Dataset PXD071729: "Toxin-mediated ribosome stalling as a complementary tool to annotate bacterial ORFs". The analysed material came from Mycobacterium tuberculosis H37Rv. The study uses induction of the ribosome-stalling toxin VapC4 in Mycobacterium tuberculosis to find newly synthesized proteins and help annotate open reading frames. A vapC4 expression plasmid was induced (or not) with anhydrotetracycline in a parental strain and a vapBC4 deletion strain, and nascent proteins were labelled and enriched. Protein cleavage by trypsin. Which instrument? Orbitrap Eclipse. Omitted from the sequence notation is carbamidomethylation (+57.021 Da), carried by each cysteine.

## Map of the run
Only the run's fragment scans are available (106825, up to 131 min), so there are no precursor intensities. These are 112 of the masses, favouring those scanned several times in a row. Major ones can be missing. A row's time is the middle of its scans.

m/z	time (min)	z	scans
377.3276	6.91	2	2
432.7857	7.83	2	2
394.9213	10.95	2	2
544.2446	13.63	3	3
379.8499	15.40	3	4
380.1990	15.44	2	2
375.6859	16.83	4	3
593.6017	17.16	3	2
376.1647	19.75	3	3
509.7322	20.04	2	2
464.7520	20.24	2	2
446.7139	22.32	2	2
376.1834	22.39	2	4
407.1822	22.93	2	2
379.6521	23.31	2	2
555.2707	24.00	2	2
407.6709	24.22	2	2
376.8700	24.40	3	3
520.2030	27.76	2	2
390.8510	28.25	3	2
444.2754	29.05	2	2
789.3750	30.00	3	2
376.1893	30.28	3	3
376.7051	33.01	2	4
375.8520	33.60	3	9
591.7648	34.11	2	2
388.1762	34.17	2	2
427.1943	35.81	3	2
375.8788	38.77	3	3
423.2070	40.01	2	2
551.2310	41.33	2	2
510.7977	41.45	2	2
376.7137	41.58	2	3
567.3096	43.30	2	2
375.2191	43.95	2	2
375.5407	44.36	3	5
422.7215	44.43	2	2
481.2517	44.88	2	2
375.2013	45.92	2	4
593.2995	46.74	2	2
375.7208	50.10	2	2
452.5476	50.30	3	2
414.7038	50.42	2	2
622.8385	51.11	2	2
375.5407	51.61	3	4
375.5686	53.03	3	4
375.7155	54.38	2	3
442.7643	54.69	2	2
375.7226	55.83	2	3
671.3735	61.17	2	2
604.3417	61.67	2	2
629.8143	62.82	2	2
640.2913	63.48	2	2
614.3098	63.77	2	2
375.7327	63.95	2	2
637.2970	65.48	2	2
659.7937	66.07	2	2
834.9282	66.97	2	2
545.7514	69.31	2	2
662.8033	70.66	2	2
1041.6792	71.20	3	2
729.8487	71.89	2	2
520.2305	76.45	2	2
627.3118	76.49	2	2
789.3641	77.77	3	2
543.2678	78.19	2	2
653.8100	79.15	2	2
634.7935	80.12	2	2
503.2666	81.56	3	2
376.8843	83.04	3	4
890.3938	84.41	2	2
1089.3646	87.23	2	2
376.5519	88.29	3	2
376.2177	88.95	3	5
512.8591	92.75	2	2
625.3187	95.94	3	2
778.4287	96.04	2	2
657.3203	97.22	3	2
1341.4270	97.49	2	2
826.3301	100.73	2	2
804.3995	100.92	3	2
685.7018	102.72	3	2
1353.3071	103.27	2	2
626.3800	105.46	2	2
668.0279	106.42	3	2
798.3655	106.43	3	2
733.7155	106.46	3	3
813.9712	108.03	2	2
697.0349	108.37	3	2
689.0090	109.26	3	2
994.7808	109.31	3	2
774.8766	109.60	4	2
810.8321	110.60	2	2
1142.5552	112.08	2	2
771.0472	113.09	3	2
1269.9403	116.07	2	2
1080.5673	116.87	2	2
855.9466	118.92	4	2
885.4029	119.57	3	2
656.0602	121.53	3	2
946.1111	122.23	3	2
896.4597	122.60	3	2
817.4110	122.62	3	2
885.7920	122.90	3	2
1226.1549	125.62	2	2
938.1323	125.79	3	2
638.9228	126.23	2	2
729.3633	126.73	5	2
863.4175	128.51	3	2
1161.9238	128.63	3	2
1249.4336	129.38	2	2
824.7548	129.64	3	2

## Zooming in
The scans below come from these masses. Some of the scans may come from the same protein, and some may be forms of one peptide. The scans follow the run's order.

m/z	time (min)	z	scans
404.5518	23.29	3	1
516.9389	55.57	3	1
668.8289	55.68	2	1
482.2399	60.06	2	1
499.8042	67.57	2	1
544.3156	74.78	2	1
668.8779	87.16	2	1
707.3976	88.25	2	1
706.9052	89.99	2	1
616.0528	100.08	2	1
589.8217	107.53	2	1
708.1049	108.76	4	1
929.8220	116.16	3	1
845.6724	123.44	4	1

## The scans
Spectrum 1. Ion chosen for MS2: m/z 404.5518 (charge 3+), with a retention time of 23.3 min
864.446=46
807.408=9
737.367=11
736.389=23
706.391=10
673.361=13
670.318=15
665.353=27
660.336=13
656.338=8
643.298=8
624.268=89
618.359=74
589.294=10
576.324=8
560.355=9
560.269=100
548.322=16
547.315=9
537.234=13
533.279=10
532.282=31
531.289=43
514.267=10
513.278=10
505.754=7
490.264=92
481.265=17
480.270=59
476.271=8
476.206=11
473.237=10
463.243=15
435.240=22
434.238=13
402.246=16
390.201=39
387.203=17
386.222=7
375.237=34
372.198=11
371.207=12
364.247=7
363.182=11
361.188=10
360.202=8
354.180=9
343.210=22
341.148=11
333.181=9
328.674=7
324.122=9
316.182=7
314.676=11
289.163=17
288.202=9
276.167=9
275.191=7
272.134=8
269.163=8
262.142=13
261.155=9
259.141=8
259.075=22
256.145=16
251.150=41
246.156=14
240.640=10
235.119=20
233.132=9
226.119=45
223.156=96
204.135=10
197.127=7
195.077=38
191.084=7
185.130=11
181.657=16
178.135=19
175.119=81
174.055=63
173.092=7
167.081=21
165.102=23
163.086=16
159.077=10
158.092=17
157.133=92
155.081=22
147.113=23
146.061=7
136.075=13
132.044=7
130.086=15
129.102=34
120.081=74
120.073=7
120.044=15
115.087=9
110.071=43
Fragment annotation: 175.119: y1, 246.156: y2, 480.270: y4, 240.640: y4^2+, 665.353: y6, 333.181: y6^2+, 736.389: y7, 807.408: y8, 864.446: y9, 251.150: b2, 158.092: y1-NH3, 463.243: y4-NH3, 223.156: a2, 226.119: internal-PGA, 354.180: internal-AGQP, 110.071: immonium H
Sequence: HIPGAAGQPHAR - confident
Protein: Haloalkane dehalogenase 1 (dhmA1, P9WMS3)

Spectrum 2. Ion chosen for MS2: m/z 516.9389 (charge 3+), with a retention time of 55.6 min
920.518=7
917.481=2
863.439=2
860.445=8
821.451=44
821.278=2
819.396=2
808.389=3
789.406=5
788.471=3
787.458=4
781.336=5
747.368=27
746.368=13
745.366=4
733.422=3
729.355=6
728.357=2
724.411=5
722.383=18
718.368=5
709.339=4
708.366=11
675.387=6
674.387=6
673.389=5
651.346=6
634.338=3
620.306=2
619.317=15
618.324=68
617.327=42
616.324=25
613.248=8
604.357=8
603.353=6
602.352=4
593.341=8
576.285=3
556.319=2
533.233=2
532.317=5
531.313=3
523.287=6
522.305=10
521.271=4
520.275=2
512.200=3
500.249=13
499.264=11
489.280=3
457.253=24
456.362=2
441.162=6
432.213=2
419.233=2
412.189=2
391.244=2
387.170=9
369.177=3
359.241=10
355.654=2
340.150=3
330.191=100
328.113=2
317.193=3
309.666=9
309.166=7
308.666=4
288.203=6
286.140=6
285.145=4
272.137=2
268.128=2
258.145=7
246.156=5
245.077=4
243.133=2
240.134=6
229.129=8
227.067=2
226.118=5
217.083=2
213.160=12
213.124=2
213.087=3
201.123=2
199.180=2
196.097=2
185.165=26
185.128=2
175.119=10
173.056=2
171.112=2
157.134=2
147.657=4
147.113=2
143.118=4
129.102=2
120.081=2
Fragment annotation: 175.119: y1, 457.253: y4, 229.129: y4^2+, 556.319: y5, 724.411: y7, 620.306: y12^2+, 718.368: y14^2+, 213.160: b2, 272.137: y2-NH3, 185.165: a2
Sequence: LVPTSPDDPAVPANR - probable
Protein: Haloalkane dehalogenase 1 (dhmA1, P9WMS3)
Likely also present: IVVAQYNVK/2 at m/z 517.31, with 147.113: y1, 523.287: y4, 651.346: y5, 674.387: b6, 722.383: y6, 821.451: y7, 920.518: y8

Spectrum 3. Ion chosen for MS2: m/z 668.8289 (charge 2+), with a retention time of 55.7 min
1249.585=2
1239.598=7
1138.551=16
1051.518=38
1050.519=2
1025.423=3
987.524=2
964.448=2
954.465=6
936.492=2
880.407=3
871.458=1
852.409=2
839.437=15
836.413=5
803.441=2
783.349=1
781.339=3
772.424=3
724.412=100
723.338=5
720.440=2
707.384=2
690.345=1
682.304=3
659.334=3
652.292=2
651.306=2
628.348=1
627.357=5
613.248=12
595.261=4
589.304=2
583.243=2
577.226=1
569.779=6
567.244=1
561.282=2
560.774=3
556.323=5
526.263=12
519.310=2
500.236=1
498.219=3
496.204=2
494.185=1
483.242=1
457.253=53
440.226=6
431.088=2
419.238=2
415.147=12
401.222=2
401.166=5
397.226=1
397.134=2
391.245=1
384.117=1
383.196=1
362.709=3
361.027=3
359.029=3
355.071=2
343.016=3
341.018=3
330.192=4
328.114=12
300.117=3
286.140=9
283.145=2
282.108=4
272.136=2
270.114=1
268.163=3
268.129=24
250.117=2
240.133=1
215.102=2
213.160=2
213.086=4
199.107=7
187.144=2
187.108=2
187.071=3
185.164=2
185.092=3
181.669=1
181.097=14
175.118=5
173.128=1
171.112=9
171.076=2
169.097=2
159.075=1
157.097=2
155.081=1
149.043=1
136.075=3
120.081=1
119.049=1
Relative to scan 2, this peptide measures about 212.15 Da lighter. The peaks in common include that scan's y1, y4, y5 and y7.
Fragment annotation: 175.118: y1, 457.253: y4, 556.323: y5, 627.357: y6, 724.412: y7, 362.709: y7^2+, 839.437: y8, 954.465: y9, 1051.518: y10, 526.263: y10^2+, 1138.551: y11, 569.779: y11^2+, 1239.598: y12, 199.107: b2, 286.140: b3, 383.196: b4, 498.219: b5, 613.248: b6, 781.339: b8, 880.407: b9, 272.136: y2-NH3, 440.226: y4-NH3, 707.384: y7-NH3, 560.774: y11-H2O^2+, 181.097: b2-H2O, 268.129: b3-H2O, 171.112: a2, 852.409: a9, 157.097: internal-SP-CO, 169.097: internal-PA, 185.092: internal-SP, 213.086: internal-PD, 282.108: internal-SPD-H2O, 300.117: internal-SPD, 328.114: internal-PDD, 415.147: internal-SPDD, 496.204: internal-PDDPA
Sequence: PTSPDDPAVPANR - confident
Protein: Haloalkane dehalogenase 1 (dhmA1, P9WMS3)
Likely also present: ADVDVLAM[+15.9949]QETK/2 at m/z 668.33, with 187.071: b2, 401.166: b4, 500.236: b5, 723.338: y6, 836.413: y7, 1050.519: y9

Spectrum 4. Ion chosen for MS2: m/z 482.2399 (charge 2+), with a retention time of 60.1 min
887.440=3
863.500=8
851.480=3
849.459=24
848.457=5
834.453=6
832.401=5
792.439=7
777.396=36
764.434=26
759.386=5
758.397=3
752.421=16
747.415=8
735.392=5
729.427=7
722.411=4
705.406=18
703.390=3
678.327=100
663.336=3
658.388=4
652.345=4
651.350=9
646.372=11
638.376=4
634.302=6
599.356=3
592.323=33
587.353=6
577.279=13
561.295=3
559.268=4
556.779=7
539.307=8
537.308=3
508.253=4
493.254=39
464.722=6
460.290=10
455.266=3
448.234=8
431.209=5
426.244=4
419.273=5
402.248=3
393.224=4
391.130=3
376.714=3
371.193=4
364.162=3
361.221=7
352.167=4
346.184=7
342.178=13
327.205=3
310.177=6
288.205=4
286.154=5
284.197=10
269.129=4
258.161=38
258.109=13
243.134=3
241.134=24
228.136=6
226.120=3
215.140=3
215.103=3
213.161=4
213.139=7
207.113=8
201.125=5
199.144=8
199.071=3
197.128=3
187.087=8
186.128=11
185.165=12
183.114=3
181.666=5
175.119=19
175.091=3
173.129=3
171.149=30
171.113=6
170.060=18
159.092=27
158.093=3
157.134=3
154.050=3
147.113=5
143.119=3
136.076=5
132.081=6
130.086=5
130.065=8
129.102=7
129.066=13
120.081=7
Fragment annotation: 175.119: y1, 288.205: y2, 448.234: y3, 577.279: y4, 678.327: y5, 777.396: y6, 286.154: b2, 158.093: y1-NH3, 431.209: y3-NH3, 559.268: y4-H2O, 759.386: y6-H2O, 258.161: a2, 391.130: internal-TEC, 159.092: immonium W
Sequence: WVTECLR - confident
Protein: Hydroxymethylpyrimidine/phosphomethylpyrimidine kinase (thiD, P9WG77)
Likely also present: GAELVFNGR/2 at m/z 481.76, with 129.066: b2, 258.109: b3, 346.184: y3, 371.193: b4, 493.254: y4, 592.323: y5, 705.406: y6, 834.453: y7

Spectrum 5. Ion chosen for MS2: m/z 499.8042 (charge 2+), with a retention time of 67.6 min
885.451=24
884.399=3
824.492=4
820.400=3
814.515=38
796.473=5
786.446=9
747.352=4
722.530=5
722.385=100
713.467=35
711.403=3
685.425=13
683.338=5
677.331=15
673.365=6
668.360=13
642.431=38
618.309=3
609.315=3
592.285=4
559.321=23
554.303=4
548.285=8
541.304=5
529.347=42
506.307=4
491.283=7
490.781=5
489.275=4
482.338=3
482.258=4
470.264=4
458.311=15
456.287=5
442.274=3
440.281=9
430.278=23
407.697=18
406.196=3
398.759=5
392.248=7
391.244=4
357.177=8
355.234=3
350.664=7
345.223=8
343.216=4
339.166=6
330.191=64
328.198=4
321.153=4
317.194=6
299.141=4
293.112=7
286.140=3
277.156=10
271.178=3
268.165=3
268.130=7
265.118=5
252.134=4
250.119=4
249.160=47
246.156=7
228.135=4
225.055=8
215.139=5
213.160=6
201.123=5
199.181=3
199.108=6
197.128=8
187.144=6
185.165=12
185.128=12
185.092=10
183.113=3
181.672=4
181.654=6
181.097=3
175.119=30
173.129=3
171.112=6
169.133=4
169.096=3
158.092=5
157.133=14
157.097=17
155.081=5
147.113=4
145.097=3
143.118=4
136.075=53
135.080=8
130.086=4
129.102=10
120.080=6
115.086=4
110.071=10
Fragment annotation: 175.119: y1, 345.223: y3, 458.311: y4, 529.347: y5, 642.431: y6, 713.467: y7, 814.515: y8, 456.287: y9^2+, 185.092: b2, 286.140: b3, 357.177: b4, 470.264: b5, 541.304: b6, 824.492: b9, 158.092: y1-NH3, 328.198: y3-NH3, 398.759: y8-H2O^2+, 268.130: b3-H2O, 339.166: b4-H2O, 157.097: a2, 491.283: prec-NH3^2+, 355.234: internal-AIAV
Sequence: SPTALAIAVR - confident
Protein: STAS domain-containing protein (Rv0941c, P71568)
Likely also present: LYYELAAR/2 at m/z 499.77, with 246.156: y2, 277.156: b2, 317.194: y3, 430.278: y4, 559.321: y5, 722.385: y6, 885.451: y7

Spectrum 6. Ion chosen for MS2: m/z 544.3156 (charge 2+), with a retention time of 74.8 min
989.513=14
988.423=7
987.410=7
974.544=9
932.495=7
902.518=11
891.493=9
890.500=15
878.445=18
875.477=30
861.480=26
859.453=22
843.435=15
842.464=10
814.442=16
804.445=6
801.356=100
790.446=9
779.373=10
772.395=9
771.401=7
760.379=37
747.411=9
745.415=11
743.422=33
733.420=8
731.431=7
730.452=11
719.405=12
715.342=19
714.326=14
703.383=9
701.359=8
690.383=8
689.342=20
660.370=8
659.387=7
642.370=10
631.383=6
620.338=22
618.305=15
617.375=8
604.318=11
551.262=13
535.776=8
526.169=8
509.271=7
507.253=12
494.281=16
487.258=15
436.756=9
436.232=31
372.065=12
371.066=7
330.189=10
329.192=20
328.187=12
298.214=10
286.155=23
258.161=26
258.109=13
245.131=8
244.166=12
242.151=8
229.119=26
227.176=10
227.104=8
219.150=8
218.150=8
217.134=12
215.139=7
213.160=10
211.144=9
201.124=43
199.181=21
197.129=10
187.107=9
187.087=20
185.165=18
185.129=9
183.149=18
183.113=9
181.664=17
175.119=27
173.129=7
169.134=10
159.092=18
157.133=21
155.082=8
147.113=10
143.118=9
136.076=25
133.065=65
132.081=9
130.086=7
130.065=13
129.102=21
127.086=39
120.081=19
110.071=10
Fragment annotation: 175.119: y1, 604.318: y5, 703.383: y6, 804.445: y7, 875.477: y8, 974.544: y9, 213.160: b2, 185.165: a2, 159.092: immonium W
Sequence: IVATVAATWR - probable or VPFTVPVEAK as its M+1 isotope - unlikely
Different peptides fit this precursor.
Protein: Hydroxymethylpyrimidine/phosphomethylpyrimidine kinase (thiD, P9WG77)
Likely also present: LLAAVLSSASR/2 at m/z 544.33, with 227.176: b2, 298.214: b3, 507.253: y5, 620.338: y6, 719.405: y7, 790.446: y8, 861.480: y9

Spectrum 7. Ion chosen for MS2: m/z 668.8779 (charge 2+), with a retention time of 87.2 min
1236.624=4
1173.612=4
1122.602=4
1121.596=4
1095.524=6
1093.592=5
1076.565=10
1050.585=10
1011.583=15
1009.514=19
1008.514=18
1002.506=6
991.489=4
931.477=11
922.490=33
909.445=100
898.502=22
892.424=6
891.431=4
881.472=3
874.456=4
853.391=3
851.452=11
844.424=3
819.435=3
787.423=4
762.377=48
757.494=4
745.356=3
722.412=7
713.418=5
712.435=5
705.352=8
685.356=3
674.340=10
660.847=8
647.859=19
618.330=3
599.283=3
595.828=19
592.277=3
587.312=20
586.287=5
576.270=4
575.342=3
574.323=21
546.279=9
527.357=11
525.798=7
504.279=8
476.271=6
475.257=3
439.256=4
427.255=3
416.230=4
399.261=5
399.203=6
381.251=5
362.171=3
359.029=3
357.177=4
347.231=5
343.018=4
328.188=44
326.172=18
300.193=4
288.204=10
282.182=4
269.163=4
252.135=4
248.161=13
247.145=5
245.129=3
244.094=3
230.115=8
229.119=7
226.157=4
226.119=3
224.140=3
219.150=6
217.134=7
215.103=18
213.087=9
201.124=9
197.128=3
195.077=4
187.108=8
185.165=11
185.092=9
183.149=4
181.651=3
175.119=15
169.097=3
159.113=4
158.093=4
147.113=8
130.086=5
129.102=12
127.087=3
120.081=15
Fragment annotation: 147.113: y1, 527.357: y5, 713.418: y7, 898.502: y9, 1011.583: y10, 213.087: b2, 326.172: b3, 439.256: b4, 129.102: y1-H2O, 130.086: y1-NH3, 881.472: y9-NH3, 195.077: b2-H2O, 1173.612: b12-NH3, 185.092: a2
Sequence: DPILGQADGPLIK - probable
Protein: Haloalkane dehalogenase 1 (dhmA1, P9WMS3)
Likely also present: VDLVFGSNSELR/2 at m/z 668.35, with 175.119: y1, 215.103: b2, 288.204: y2, 328.188: b3, 427.255: b4, 504.279: y4, 574.323: b5, 705.352: y6, 762.377: y7, 909.445: y8, 1008.514: y9, 1121.596: y10, 1236.624: y11

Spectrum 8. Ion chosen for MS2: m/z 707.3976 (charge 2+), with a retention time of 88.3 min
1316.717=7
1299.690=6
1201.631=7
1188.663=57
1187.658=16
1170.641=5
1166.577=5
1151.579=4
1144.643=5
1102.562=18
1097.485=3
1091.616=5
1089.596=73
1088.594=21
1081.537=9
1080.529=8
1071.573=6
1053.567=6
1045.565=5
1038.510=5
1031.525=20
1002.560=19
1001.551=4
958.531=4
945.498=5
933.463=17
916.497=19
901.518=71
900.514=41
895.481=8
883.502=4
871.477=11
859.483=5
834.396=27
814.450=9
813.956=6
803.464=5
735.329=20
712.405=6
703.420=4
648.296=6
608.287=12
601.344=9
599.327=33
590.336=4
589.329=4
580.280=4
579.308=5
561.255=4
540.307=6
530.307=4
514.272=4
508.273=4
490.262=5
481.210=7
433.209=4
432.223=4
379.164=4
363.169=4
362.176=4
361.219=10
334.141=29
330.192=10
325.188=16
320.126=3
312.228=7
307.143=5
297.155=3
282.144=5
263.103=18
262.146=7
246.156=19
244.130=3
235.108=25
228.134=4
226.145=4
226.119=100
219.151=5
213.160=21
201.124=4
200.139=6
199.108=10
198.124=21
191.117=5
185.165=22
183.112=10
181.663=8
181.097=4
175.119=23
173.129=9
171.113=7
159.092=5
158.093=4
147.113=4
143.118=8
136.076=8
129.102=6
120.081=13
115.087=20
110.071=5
Fragment annotation: 175.119: y1, 599.327: y6, 712.405: y7, 859.483: y8, 916.497: y9, 1031.525: y10, 1102.562: y11, 1201.631: y12, 213.160: b2, 312.228: b3, 158.093: y1-NH3, 185.165: a2, 120.081: immonium F
Sequence: LVVAN[+0.9840]GFLPAAQGR - confident
Protein: Haloalkane dehalogenase 1 (dhmA1, P9WMS3)

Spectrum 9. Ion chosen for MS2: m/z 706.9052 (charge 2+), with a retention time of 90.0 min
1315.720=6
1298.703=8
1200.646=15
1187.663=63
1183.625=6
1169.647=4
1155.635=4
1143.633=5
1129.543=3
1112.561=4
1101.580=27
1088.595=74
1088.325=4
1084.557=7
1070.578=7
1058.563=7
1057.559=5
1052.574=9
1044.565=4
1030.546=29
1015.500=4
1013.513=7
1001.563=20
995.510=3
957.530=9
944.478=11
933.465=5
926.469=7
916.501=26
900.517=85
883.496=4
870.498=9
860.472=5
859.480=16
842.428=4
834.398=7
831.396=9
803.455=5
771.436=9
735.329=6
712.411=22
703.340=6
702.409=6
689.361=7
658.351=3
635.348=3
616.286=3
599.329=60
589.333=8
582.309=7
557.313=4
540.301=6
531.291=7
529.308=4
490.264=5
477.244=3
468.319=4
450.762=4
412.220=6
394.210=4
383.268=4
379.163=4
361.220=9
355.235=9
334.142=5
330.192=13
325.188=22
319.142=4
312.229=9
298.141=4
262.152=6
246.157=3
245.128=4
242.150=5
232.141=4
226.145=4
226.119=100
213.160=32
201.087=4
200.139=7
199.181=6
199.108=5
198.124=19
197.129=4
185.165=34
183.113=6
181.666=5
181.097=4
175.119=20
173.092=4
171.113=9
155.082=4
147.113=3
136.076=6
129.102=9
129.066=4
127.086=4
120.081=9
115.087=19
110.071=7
Compared with scan 8, this peptide measures about 0.98 Da lighter. Shared peaks include that scan's b2, b3, y1, y6, y7, y8 and y9. Shifted by that mass: scan 8's y10 to 1030.546, y11 to 1101.580, y12 to 1200.646.
Fragment annotation: 175.119: y1, 232.141: y2, 599.329: y6, 712.411: y7, 859.480: y8, 916.501: y9, 1030.546: y10, 1101.580: y11, 1200.646: y12, 213.160: b2, 312.229: b3, 383.268: b4, 1013.513: y10-NH3, 1084.557: y11-NH3, 1183.625: y12-NH3, 185.165: a2, 319.142: internal-NGF, 120.081: immonium F
Sequence: LVVANGFLPAAQGR - confident
Protein: Haloalkane dehalogenase 1 (dhmA1, P9WMS3)
Likely also present: LLQLLQGDTTPGR/2 at m/z 706.40, with 355.235: b3, 468.319: b4, 531.291: y5, 703.340: y7, 831.396: y8, 944.478: y9, 1057.559: y10, 1298.703: y12

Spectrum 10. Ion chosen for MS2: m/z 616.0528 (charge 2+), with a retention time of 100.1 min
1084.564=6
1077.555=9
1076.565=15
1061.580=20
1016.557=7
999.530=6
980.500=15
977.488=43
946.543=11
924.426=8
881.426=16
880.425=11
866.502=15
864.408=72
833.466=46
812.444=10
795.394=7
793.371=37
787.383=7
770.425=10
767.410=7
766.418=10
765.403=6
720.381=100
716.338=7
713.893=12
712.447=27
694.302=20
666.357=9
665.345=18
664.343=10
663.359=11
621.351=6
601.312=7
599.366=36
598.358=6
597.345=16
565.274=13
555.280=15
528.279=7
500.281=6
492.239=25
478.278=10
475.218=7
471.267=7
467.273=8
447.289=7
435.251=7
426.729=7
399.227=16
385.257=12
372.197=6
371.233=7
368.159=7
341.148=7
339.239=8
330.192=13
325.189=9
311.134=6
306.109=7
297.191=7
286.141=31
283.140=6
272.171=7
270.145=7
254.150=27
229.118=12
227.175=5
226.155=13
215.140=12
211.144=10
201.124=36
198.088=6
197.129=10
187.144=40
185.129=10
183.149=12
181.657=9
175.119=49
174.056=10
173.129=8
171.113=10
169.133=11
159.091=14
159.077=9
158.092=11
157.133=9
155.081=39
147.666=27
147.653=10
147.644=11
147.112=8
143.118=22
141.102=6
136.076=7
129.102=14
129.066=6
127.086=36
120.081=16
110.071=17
Fragment annotation: -
Sequence: no peptide assigned
Seems to contain ions of: GPVIAVSDWMR/2 at m/z 615.82, with 155.081: b2, 175.119: y1, 254.150: b3, 492.239: y3, 694.302: y5, 793.371: y6, 864.408: y7, 977.488: y8

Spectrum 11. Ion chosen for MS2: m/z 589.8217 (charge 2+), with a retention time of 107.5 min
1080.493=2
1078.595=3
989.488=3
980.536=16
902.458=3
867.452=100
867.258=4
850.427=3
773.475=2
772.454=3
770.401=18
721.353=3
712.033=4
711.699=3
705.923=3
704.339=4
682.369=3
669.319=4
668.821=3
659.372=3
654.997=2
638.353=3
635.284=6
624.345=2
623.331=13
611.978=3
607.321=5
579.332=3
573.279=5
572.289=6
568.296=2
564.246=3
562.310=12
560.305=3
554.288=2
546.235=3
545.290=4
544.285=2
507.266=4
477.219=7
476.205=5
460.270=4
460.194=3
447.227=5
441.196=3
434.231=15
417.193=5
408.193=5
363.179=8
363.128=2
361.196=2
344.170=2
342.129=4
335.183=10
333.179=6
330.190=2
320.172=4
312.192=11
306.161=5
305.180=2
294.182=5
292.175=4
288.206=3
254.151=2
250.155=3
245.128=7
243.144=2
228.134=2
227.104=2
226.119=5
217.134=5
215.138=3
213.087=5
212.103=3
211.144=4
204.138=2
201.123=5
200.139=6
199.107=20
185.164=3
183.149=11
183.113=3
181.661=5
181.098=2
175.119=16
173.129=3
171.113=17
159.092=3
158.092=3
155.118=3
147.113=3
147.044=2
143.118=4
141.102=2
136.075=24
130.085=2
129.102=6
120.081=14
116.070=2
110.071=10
Fragment annotation: 175.119: y1, 361.196: y2, 460.270: y3, 623.331: y4, 770.401: y5, 867.452: y6, 434.231: y6^2+, 980.536: y7, 199.107: b2, 312.192: b3, 158.092: y1-NH3, 344.170: y2-NH3, 850.427: y6-NH3, 181.098: b2-H2O, 294.182: b3-H2O, 171.113: a2, 183.149: internal-PL-CO, 211.144: internal-PL, 217.134: internal-PF-CO, 245.128: internal-PF, 408.193: internal-PFY, 120.081: immonium F, 136.075: immonium Y, 159.092: immonium W
Sequence: TPLPFYVWR - confident
Protein: Haloalkane dehalogenase 1 (dhmA1, P9WMS3)

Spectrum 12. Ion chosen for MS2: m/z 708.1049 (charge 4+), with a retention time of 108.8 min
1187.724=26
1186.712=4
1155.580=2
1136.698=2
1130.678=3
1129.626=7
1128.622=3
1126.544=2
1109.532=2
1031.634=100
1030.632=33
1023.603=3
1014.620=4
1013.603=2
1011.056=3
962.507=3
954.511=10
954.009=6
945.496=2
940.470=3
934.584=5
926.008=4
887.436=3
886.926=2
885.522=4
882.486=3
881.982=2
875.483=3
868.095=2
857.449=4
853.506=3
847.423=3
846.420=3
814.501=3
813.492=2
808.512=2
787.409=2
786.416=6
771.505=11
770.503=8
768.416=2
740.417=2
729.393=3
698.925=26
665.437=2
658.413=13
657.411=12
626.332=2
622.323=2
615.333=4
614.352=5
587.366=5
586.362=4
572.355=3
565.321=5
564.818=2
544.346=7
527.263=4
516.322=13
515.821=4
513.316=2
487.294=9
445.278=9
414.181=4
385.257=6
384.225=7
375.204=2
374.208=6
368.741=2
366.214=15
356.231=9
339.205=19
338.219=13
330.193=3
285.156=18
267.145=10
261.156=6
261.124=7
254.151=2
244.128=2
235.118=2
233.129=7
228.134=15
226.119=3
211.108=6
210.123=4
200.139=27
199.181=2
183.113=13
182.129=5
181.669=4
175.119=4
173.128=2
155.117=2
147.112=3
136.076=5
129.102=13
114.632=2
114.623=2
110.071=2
Fragment annotation: 175.119: y1, 385.257: y3, 513.316: y4, 729.393: y6, 786.416: y7, 857.449: y8, 414.181: b3, 527.263: b4, 626.332: b5, 846.420: b7, 886.926: b15^2+, 1155.580: y11-NH3, 110.071: immonium H, 136.076: immonium Y, 887.436: b15^2+ isotope
Sequence: FEHLVGYPFAPHYVDVTAGDTQPLR - probable
Protein: Haloalkane dehalogenase 1 (dhmA1, P9WMS3)
Likely also present: QVGVPYILVALNK/2 at m/z 707.43, with 147.112: y1, 228.134: b2, 261.156: y2, 285.156: b3, 384.225: b4, 445.278: y4, 544.346: y5, 1030.632: y9

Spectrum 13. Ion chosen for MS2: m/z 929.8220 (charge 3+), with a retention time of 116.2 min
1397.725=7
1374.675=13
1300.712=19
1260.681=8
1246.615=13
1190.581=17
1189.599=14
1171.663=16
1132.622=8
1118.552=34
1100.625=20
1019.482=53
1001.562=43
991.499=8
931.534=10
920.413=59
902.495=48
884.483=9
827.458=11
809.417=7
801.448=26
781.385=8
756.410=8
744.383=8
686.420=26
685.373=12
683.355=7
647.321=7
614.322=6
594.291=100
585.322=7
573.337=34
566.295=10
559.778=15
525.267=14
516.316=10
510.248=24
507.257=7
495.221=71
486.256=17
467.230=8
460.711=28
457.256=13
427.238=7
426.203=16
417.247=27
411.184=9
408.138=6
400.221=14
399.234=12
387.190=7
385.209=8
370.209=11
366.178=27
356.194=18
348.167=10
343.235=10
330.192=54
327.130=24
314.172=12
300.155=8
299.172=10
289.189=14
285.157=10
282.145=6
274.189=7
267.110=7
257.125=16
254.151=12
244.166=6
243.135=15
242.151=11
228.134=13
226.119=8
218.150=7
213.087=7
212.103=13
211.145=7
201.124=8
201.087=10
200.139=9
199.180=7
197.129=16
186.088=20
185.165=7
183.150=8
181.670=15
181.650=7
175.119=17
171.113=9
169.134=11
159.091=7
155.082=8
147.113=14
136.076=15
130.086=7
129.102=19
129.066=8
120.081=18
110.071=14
Fragment annotation: 147.113: y1, 218.150: y2, 289.189: y3, 417.247: y4, 516.316: y5, 573.337: y6, 686.420: y7, 801.448: y8, 902.495: y9, 1001.562: y10, 1100.625: y11, 1171.663: y12, 1300.712: y13, 366.178: b3, 495.221: b4, 594.291: b5, 920.413: b8, 460.711: b8^2+, 1019.482: b9, 510.248: b9^2+, 1118.552: b10, 559.778: b10^2+, 1189.599: b11, 1246.615: b12, 1374.675: b13, 744.383: b14^2+, 129.102: y1-H2O, 130.086: y1-NH3, 200.139: y2-H2O, 399.234: y4-H2O, 400.221: y4-NH3, 884.483: y9-H2O, 348.167: b3-H2O, 201.124: a2, 467.230: a4, 566.295: a5, 129.066: internal-AG, 169.134: internal-VP-CO, 171.113: internal-VA, 186.088: internal-GQ, 197.129: internal-VP, 201.087: internal-EA, 212.103: internal-PN, 228.134: internal-VQ, 242.151: internal-QI, 243.135: internal-IE, 257.125: internal-AGQ, 267.110: internal-HE, 282.145: internal-EAV-H2O, 285.157: internal-GVQ, 299.172: internal-GQI, 300.155: internal-EAV, 314.172: internal-DVV, 327.130: internal-PND, 356.194: internal-VAGQ, 370.209: internal-AGQI, 385.209: internal-DVVA, 387.190: internal-TDIG, 426.203: internal-VPND, 525.267: internal-PNDVV, 110.071: immonium H
Sequence: DIHEVPNDVVAGQIEAVVTDIGVQAAK - confident
Protein: Hydroxymethylpyrimidine/phosphomethylpyrimidine kinase (thiD, P9WG77)

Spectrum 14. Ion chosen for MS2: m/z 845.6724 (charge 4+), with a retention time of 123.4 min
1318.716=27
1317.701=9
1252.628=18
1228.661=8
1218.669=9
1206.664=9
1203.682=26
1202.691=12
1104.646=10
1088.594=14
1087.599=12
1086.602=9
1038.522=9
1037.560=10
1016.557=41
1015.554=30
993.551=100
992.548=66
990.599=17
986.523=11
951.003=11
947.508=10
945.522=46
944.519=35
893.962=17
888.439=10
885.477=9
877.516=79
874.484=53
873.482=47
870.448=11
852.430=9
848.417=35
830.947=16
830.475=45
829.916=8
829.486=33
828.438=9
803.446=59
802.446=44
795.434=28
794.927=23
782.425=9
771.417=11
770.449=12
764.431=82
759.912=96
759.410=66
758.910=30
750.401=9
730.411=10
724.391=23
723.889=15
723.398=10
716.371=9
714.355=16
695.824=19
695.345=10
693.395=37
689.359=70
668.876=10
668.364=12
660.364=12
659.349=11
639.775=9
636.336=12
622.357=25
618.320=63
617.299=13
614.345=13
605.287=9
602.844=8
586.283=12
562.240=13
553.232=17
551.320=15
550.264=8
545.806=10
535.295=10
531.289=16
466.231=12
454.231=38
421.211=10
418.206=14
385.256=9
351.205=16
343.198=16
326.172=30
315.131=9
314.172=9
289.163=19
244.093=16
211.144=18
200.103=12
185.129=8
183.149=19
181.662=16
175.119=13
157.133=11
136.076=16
Fragment annotation: 351.205: y3, 466.231: y4, 636.336: y6, 848.417: y8, 1252.628: y12, 695.345: y13^2+, 893.962: y18^2+, 211.144: b2, 562.240: b12^2+, 618.320: y6-H2O, 553.232: b12-H2O^2+, 695.824: b15-H2O^2+, 183.149: a2
Sequence: LPTGDDHGGGDTLATAIAAALAHGFTVPDAVDFGK as its M+1 isotope - probable
Protein: Hydroxymethylpyrimidine/phosphomethylpyrimidine kinase (thiD, P9WG77)

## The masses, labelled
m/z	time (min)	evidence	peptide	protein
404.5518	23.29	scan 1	HIPGAAGQPHAR	dhmA1
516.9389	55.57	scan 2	LVPTSPDDPAVPANR	dhmA1
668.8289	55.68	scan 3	PTSPDDPAVPANR	dhmA1
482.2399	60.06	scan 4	WVTECLR	thiD
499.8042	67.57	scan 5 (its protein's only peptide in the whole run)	SPTALAIAVR	STAS domain-containing protein (P71568) (rests on one peptide)
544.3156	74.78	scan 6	IVATVAATWR	thiD
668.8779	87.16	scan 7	DPILGQADGPLIK	dhmA1
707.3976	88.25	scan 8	LVVAN[+0.9840]GFLPAAQGR	dhmA1
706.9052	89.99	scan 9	LVVANGFLPAAQGR	dhmA1
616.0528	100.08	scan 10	no label	-
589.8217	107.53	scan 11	TPLPFYVWR	dhmA1
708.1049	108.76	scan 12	FEHLVGYPFAPHYVDVTAGDTQPLR	dhmA1
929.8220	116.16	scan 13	DIHEVPNDVVAGQIEAVVTDIGVQAAK	thiD
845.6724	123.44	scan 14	LPTGDDHGGGDTLATAIAAALAHGFTVPDAVDFGK as its M+1 isotope	thiD

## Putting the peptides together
- Scans 1, 2, 3, 7, 8, 9, 11 and 12: 7 peptides of Haloalkane dehalogenase 1 (dhmA1, P9WMS3). These scans cover residues 11-35, 143-165, 215-229 and 250-274 of its 300 residues.
- Scans 4, 6, 13 and 14: 4 peptides of Hydroxymethylpyrimidine/phosphomethylpyrimidine kinase (thiD, P9WG77). These scans cover residues 61-87, 96-105, 214-248 and 250-256 of its 275 residues.